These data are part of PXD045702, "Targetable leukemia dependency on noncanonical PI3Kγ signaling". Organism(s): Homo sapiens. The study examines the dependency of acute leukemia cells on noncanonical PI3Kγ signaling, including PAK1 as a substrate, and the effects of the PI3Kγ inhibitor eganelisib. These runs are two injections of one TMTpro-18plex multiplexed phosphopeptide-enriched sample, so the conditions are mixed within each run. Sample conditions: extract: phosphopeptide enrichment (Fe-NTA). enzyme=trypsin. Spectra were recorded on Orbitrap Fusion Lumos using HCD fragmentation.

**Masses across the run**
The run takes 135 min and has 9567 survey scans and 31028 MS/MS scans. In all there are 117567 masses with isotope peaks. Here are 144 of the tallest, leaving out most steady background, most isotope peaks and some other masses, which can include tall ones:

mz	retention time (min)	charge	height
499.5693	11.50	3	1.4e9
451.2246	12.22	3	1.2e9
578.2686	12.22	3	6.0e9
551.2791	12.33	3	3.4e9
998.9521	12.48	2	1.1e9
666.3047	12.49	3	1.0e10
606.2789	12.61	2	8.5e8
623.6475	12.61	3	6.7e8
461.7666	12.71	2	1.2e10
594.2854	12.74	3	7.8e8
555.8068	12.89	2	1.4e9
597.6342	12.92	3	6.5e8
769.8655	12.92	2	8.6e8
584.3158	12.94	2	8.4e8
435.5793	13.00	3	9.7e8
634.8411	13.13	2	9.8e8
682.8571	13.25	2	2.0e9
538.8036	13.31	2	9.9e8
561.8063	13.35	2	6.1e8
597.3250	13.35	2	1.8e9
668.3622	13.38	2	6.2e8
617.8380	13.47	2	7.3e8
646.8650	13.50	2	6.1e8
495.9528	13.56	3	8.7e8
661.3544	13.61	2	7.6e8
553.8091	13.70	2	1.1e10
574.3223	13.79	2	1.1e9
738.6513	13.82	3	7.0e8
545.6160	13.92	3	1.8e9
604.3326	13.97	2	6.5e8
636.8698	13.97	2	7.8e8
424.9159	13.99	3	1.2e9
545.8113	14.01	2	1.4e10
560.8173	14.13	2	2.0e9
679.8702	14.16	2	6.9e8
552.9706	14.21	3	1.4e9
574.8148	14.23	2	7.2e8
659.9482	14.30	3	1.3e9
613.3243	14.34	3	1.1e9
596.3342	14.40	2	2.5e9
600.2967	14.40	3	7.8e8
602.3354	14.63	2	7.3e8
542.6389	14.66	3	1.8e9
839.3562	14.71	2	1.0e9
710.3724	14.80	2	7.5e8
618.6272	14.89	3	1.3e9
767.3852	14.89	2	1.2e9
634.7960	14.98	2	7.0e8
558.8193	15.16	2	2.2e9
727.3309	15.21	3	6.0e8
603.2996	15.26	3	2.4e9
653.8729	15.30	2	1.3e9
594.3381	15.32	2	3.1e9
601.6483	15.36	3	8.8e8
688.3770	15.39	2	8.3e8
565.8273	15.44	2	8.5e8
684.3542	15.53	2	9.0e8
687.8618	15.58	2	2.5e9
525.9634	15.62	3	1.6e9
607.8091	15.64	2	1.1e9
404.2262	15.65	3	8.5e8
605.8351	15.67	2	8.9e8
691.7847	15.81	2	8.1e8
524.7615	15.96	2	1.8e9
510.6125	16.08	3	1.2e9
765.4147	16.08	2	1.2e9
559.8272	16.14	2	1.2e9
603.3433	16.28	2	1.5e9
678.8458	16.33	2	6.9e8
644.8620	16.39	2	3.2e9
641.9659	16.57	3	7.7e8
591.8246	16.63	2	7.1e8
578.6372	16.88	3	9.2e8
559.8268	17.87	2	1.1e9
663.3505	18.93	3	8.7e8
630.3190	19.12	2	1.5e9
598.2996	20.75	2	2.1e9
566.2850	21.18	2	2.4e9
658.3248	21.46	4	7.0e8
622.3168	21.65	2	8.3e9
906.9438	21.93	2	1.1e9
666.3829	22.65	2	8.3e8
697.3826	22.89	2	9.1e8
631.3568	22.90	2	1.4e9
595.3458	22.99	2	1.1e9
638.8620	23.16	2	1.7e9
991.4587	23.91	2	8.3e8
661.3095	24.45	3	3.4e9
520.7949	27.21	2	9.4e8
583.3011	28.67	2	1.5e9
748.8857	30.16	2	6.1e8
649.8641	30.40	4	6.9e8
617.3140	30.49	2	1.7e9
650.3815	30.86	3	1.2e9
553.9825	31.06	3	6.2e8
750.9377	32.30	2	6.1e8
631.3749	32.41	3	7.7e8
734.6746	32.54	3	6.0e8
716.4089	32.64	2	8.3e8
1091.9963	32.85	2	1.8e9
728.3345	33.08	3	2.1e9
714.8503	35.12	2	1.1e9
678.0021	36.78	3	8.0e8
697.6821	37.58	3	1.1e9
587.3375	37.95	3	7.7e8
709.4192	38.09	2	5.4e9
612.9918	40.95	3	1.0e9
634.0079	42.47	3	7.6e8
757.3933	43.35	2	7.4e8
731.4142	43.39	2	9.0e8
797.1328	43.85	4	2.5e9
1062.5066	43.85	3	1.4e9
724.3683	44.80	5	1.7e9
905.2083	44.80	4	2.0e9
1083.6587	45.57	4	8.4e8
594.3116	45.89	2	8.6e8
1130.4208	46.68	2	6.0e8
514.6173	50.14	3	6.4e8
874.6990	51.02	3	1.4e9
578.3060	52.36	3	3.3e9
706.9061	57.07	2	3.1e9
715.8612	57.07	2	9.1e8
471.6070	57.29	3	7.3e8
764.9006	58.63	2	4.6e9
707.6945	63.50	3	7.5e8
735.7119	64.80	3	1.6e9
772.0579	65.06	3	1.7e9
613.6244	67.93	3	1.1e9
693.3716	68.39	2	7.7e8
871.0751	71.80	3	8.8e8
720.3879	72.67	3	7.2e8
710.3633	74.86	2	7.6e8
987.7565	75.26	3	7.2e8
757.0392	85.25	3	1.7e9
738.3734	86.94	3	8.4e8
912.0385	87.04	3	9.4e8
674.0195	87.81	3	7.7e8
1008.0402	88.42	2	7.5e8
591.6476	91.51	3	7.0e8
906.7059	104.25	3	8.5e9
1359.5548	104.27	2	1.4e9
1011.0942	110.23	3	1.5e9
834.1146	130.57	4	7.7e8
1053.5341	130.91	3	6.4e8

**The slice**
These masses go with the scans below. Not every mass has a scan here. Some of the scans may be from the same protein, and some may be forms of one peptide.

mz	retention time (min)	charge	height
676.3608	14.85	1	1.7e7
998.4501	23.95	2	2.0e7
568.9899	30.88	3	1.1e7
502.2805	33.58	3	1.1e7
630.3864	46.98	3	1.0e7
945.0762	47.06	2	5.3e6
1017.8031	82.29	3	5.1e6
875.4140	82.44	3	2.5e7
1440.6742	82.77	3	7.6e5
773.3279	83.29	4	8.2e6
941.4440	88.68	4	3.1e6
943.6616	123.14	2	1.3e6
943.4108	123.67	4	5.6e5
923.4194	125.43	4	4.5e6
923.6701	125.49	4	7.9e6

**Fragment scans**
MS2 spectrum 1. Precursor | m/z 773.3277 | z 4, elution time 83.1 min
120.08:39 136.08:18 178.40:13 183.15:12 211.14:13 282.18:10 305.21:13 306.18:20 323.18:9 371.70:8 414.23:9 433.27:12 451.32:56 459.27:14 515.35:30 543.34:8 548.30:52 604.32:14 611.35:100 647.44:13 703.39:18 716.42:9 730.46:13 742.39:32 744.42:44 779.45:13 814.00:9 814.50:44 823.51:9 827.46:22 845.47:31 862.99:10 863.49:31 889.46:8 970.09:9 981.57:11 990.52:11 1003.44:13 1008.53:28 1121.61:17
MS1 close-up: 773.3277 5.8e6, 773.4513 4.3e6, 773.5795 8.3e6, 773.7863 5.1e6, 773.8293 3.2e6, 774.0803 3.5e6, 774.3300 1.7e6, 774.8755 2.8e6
Ion assignments: 120.08 [imm F], 136.08 [imm Y], 305.21 [whole tag], 306.18 [y2++], 371.70 [y3++], 433.27 [b1], 451.32 [y1], 548.30 [b2], 611.35 [y2], 716.42 [a4], 742.39 [y3], 744.42 [b4], 827.46 [b5-H2O], 845.47 [b5], 889.46 [y4], 990.52 [b6-H2O], 1008.53 [b6], 1121.61 [b7]
ID: (+304.21)-QDPVTYIS(+79.97)ET(+79.97)DEEDDFMC(+57.02)K(+304.21)
Match confidence: 0.99
Source protein: Replication factor C subunit 1 (RFC1, P35251)

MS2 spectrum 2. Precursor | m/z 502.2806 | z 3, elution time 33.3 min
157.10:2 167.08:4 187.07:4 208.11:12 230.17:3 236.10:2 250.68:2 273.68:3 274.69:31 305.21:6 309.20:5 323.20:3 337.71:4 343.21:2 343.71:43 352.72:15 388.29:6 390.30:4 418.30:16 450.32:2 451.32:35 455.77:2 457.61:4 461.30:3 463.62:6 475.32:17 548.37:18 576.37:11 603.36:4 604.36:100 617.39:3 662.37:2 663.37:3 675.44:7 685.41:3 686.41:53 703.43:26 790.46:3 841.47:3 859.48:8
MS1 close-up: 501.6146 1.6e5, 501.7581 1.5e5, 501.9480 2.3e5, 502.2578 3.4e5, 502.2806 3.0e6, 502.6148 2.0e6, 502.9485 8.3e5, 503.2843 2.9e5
Ion assignments: 187.07 [GE internal], 274.69 [y2++], 305.21 [whole tag], 309.20 [y3-H3PO4++], 352.72 [y4-H3PO4++], 390.30 [a1], 418.30 [b1], 451.32 [y1], 475.32 [b2], 548.37 [y2], 576.37 [a3], 604.36 [b3], 617.39 [y3-H3PO4], 675.44 [a4], 685.41 [b4-H2O], 703.43 [b4], 790.46 [b5], 859.48 [b6-H3PO4]
ID: (+304.21)-IGEVSS(+79.97)PK(+304.21)
Match confidence: 0.99
Source protein: Replication factor C subunit 1 (RFC1, P35251)

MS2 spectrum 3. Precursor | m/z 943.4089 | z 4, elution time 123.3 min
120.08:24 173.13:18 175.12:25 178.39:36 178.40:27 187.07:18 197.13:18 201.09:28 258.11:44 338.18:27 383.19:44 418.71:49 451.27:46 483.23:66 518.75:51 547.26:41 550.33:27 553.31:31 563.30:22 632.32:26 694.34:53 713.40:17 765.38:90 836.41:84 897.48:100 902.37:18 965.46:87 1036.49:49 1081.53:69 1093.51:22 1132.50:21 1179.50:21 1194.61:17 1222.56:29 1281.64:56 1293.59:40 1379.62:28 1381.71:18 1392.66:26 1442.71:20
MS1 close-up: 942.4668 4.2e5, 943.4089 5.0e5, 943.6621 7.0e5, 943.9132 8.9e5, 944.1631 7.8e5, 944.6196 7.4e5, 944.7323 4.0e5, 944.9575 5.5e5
Ion assignments: 120.08 [imm F], 175.12 [y1], 187.07 [GE internal], 201.09 [AE internal], 258.11 [EAG internal], 338.18 [y2], 451.27 [y3], 550.33 [y4], 563.30 [b2], 694.34 [b3], 713.40 [y5], 765.38 [b4], 836.41 [b5], 897.48 [y7], 965.46 [b6], 1036.49 [b7], 1081.53 [y9-H3PO4], 1093.51 [b8], 1179.50 [y9], 1194.61 [y10-H3PO4], 1222.56 [b9], 1281.64 [y11-H3PO4], 1293.59 [b10], 1379.62 [y11], 1392.66 [b11]
ID: (+304.21)-EEMAAEAGEAVAS(+79.97)PMDDGFVSLDS(+79.97)PSYVLYR
Match confidence: 0.99
Source protein: Protein farnesyltransferase/geranylgeranyltransferase type-1 subunit alpha (FNTA, P49354)

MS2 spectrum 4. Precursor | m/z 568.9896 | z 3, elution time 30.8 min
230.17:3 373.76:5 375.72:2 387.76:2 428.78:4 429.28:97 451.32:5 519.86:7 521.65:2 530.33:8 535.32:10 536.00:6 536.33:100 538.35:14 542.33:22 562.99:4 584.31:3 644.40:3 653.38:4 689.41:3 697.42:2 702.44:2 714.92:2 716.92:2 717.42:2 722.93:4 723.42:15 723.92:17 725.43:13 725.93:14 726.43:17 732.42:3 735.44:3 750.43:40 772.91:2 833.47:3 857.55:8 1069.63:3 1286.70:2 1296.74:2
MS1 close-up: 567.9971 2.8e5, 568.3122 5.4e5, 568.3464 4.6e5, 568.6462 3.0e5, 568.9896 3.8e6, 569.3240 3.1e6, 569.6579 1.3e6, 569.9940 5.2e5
Ion assignments: 375.72 [y4++], 387.76 [b4++], 429.28 [b5-H3PO4++], 451.32 [y1], 535.32 [b7-H3PO4++], 536.33 [p-H3PO4+++], 538.35 [y2], 562.99 [p-H2O+++], 584.31 [b7++], 644.40 [b3-NH3], 653.38 [y3], 732.42 [y4-H2O], 750.43 [y4], 833.47 [y5-H3PO4], 857.55 [b5-H3PO4], 1069.63 [b7-H3PO4]
ID: (+304.21)-RVTLT(+79.97)PDSK(+304.21)
Match confidence: 0.99
Source protein: Fanconi anemia group B protein (FANCB, Q8NB91)

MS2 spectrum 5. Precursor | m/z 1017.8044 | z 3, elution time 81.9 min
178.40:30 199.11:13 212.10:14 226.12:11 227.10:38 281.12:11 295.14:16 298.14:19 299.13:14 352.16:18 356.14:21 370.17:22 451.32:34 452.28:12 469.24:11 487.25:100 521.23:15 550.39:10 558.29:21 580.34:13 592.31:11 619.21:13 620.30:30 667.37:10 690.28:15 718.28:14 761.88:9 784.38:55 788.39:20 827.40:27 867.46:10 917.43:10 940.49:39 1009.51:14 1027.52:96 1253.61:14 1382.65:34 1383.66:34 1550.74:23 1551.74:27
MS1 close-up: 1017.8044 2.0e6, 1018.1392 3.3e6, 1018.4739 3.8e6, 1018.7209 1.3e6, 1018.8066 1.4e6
Ion assignments: 199.11 [PE-CO internal], 212.10 [PGG internal], 226.12 [PQ internal], 227.10 [PE internal], 298.14 [EPA internal], 299.13 [PGGS internal], 356.14 [PEE internal], 370.17 [PGGSA internal], 452.28 [b1], 469.24 [y6-H2O], 487.25 [y6], 558.29 [y7], 580.34 [b2], 619.21 [PES(+79.97)PQ internal], 667.37 [b3], 718.28 [PES(+79.97)PQV internal], 784.38 [y9], 827.40 [b4], 940.49 [b5], 1009.51 [b6-H2O], 1027.52 [b6], 1253.61 [b8], 1382.65 [b9], 1383.66 [b9 13C], 1550.74 [b11], 1551.74 [b11 13C]
ID: (+304.21)-FQSC(+57.02)LSPEEPAPES(+79.97)PQVPEAPGGSAV
Match confidence: 0.90
Source protein: TSC22 domain family protein 3 (TSC22D3, Q99576)

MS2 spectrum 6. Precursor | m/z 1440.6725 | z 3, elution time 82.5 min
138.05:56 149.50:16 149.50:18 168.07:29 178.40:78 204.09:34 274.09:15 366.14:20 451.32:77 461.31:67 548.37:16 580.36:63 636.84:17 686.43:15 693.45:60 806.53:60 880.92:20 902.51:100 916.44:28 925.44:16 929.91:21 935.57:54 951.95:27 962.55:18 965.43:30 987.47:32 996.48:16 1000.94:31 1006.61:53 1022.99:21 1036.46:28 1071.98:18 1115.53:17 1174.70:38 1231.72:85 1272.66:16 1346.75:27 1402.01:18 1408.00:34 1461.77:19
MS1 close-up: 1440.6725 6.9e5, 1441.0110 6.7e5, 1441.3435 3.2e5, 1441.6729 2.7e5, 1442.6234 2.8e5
Ion assignments: 451.32 [y1], 461.31 [b1], 580.36 [y2], 636.84 [b9-H3PO4++], 686.43 [b3], 693.45 [y3], 806.53 [y4], 880.92 [b13-H3PO4++], 902.51 [b5-H3PO4], 916.44 [b14-H3PO4++], 929.91 [b13++], 935.57 [y5], 951.95 [b15-H3PO4++], 965.43 [b14++], 987.47 [b16-H3PO4++], 996.48 [y17++], 1000.94 [b15++], 1006.61 [y6], 1022.99 [b17-H3PO4++], 1036.46 [b16++], 1071.98 [b17++], 1115.53 [b19-H3PO4++], 1174.70 [y8], 1231.72 [y9], 1272.66 [b9-H3PO4], 1346.75 [y10], 1461.77 [y11]
ID: (+304.21)-RPQFS(+79.97)PTGDC(+57.02)QAEAAAAANGTGGEEDDGPAAELLEK(+304.21) at M+1
Match confidence: 0.95
Source protein: HEAT repeat-containing protein 3 (HEATR3, Q7Z4Q2)

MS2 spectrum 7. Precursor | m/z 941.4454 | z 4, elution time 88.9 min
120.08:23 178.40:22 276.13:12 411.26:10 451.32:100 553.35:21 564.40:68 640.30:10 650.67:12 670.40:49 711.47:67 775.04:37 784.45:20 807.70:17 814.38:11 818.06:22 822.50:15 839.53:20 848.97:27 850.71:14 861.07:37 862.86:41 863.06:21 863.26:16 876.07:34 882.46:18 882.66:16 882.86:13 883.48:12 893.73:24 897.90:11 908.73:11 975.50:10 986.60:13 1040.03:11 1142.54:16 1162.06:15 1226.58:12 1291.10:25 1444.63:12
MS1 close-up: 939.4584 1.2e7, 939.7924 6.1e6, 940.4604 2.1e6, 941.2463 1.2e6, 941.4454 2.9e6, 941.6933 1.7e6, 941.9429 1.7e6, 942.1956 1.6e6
Ion assignments: no ion series assigned
ID: no peptide assigned

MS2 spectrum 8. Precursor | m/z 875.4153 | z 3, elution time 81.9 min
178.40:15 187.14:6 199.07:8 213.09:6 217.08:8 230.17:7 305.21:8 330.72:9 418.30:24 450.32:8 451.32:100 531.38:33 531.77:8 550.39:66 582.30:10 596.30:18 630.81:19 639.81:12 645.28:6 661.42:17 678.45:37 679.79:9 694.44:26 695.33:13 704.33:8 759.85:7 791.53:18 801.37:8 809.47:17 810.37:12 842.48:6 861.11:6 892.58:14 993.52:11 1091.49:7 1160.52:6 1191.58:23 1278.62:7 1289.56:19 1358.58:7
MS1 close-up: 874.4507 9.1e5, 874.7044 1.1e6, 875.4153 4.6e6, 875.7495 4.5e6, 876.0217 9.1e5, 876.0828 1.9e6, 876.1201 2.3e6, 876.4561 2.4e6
Ion assignments: 199.07 [ES-H2O internal], 217.08 [ES internal], 305.21 [whole tag], 418.30 [b1], 451.32 [y1], 531.38 [b2], 550.39 [y2], 661.42 [y3-NH3], 678.45 [y3], 694.44 [b3], 791.53 [y4], 809.47 [b4], 892.58 [y5], 993.52 [b6-H3PO4], 1091.49 [b6], 1160.52 [b7-H3PO4], 1289.56 [b8-H3PO4]
ID: (+304.21)-IIYDS(+79.97)DS(+79.97)ESEETLQVK(+304.21)
Match confidence: 0.98
Source protein: Replication factor C subunit 1 (RFC1, P35251)

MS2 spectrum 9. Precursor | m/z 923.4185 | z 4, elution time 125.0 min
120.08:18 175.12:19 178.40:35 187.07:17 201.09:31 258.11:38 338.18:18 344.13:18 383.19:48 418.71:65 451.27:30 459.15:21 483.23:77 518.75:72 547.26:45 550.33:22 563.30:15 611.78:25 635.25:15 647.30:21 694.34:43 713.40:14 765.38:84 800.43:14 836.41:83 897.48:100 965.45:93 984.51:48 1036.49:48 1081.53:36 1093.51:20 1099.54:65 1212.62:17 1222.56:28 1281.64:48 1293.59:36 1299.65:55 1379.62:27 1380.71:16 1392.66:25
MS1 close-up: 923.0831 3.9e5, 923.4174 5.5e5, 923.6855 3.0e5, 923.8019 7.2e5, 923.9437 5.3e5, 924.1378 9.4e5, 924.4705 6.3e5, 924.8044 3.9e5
Against scan 3, the neutral mass is about 79.96 Da lighter. Shared peaks include scan 3's b11, y1, y2, y3, y4, y5, y7 and y11. Moved by the same mass: that scan's y9 to 1099.54.
Ion assignments: 120.08 [imm F], 175.12 [y1], 187.07 [GE internal], 201.09 [AE internal], 258.11 [EAG internal], 338.18 [y2], 344.13 [PMD internal], 451.27 [y3], 459.15 [PMDD internal], 550.33 [y4], 563.30 [b2], 694.34 [b3], 713.40 [y5], 765.38 [b4], 800.43 [y6], 836.41 [b5], 897.48 [y7], 965.45 [b6], 984.51 [y8], 1036.49 [b7], 1081.53 [y9-H2O], 1093.51 [b8], 1099.54 [y9], 1212.62 [y10], 1222.56 [b9], 1281.64 [y11-H3PO4], 1293.59 [b10], 1379.62 [y11], 1380.71 [y12-H3PO4], 1392.66 [b11]
ID: (+304.21)-EEMAAEAGEAVASPMDDGFVS(+79.97)LDSPSYVLYR
Match confidence: 0.90
Also possible: (+304.21)-EEMAAEAGEAVAS(+79.97)PMDDGFVSLDSPSYVLYR, probability 0.10
Source protein: Protein farnesyltransferase/geranylgeranyltransferase type-1 subunit alpha (FNTA, P49354)

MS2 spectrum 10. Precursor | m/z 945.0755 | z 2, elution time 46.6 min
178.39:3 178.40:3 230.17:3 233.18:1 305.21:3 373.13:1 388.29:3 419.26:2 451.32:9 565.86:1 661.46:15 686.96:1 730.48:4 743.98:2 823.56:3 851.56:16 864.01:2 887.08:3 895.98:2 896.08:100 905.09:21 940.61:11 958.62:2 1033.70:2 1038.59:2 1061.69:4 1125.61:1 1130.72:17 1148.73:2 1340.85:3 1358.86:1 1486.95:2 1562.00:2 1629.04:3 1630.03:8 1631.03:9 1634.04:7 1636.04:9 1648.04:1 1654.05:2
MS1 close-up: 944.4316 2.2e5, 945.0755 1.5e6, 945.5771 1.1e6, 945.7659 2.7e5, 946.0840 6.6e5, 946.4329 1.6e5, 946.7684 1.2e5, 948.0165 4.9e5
Ion assignments: 305.21 [whole tag], 419.26 [b1], 451.32 [y1], 565.86 [b5-H3PO4++], 661.46 [y3], 686.96 [y7-H3PO4++], 730.48 [y4-H3PO4], 823.56 [a2], 851.56 [b2], 896.08 [p-H3PO4++], 940.61 [y6-H3PO4], 1033.70 [a4], 1038.59 [y6], 1061.69 [b4], 1130.72 [b5-H3PO4], 1340.85 [b7-H3PO4]
ID: (+304.21)-NK(+304.21)PLS(+79.97)PIK(+304.21)
Match confidence: 0.99
Source protein: Replication factor C subunit 1 (RFC1, P35251)

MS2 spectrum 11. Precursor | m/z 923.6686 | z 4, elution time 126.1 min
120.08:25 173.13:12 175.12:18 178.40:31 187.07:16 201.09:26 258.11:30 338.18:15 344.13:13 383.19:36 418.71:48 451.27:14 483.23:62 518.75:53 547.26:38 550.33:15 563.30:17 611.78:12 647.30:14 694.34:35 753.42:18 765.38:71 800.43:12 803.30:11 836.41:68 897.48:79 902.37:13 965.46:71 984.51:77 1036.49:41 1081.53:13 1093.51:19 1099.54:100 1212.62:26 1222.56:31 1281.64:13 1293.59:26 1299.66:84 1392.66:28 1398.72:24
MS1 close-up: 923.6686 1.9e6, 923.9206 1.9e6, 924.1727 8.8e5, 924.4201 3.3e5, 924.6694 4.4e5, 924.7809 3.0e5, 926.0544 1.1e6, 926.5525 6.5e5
Ion assignments: 120.08 [imm F], 175.12 [y1], 187.07 [GE internal], 201.09 [AE internal], 258.11 [EAG internal], 338.18 [y2], 344.13 [PMD internal], 451.27 [y3], 550.33 [y4], 563.30 [b2], 694.34 [b3], 765.38 [b4], 800.43 [y6], 836.41 [b5], 897.48 [y7], 965.46 [b6], 984.51 [y8], 1036.49 [b7], 1081.53 [y9-H2O], 1093.51 [b8], 1099.54 [y9], 1212.62 [y10], 1222.56 [b9], 1281.64 [y11-H2O], 1293.59 [b10], 1299.66 [y11], 1392.66 [b11], 1398.72 [y12]
ID: (+304.21)-EEMAAEAGEAVAS(+79.97)PMDDGFVSLDSPSYVLYR at M+1
Match confidence: 0.99
Source protein: Protein farnesyltransferase/geranylgeranyltransferase type-1 subunit alpha (FNTA, P49354)

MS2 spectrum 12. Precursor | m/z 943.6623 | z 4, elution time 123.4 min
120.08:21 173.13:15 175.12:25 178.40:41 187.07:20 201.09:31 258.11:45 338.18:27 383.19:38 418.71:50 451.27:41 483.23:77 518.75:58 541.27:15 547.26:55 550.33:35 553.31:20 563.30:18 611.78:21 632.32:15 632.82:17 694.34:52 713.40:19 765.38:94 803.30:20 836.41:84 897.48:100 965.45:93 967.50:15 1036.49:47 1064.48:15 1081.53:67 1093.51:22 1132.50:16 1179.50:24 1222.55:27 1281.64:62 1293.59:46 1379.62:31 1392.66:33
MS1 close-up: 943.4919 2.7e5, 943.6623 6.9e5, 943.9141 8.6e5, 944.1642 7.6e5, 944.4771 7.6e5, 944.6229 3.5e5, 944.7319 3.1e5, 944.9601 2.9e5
Ion assignments: 120.08 [imm F], 175.12 [y1], 187.07 [GE internal], 201.09 [AE internal], 258.11 [EAG internal], 338.18 [y2], 451.27 [y3], 541.27 [y9-H3PO4++], 550.33 [y4], 563.30 [b2], 694.34 [b3], 713.40 [y5], 765.38 [b4], 836.41 [b5], 897.48 [y7], 965.45 [b6], 1036.49 [b7], 1064.48 [y8], 1081.53 [y9-H3PO4], 1093.51 [b8], 1179.50 [y9], 1222.55 [b9], 1281.64 [y11-H3PO4], 1293.59 [b10], 1379.62 [y11], 1392.66 [b11]
ID: (+304.21)-EEMAAEAGEAVAS(+79.97)PMDDGFVSLDS(+79.97)PSYVLYR at M+1
Match confidence: 0.99
Source protein: Protein farnesyltransferase/geranylgeranyltransferase type-1 subunit alpha (FNTA, P49354)

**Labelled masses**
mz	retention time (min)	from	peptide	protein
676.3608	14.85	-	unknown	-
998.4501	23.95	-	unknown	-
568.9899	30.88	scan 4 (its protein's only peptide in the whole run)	(+304.21)-RVTLT(+79.97)PDSK(+304.21)	FANCB (rests on one peptide)
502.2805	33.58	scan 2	(+304.21)-IGEVSS(+79.97)PK(+304.21)	RFC1
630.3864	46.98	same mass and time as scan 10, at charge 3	(+304.21)-NK(+304.21)PLS(+79.97)PIK(+304.21)	RFC1
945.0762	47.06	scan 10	(+304.21)-NK(+304.21)PLS(+79.97)PIK(+304.21)	RFC1
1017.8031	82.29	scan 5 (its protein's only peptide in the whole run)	(+304.21)-FQSC(+57.02)LSPEEPAPES(+79.97)PQVPEAPGGSAV	TSC22D3 (rests on one peptide)
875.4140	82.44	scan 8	(+304.21)-IIYDS(+79.97)DS(+79.97)ESEETLQVK(+304.21)	RFC1
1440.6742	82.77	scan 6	(+304.21)-RPQFS(+79.97)PTGDC(+57.02)QAEAAAAANGTGGEEDDGPAAELLEK(+304.21) at M+1	HEATR3
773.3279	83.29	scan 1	(+304.21)-QDPVTYIS(+79.97)ET(+79.97)DEEDDFMC(+57.02)K(+304.21)	RFC1
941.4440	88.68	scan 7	unknown	-
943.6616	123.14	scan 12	(+304.21)-EEMAAEAGEAVAS(+79.97)PMDDGFVSLDS(+79.97)PSYVLYR at M+1	FNTA
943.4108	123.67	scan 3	(+304.21)-EEMAAEAGEAVAS(+79.97)PMDDGFVSLDS(+79.97)PSYVLYR	FNTA
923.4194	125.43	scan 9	(+304.21)-EEMAAEAGEAVASPMDDGFVS(+79.97)LDSPSYVLYR (site uncertain)	FNTA
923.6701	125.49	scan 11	(+304.21)-EEMAAEAGEAVAS(+79.97)PMDDGFVSLDSPSYVLYR at M+1	FNTA

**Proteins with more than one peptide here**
- Scans 1, 2, 8 and 10: 4 peptides of Replication factor C subunit 1 (RFC1, P35251). These scans cover residues 65-80, 101-119, 152-159 and 307-314 of its 1148 residues.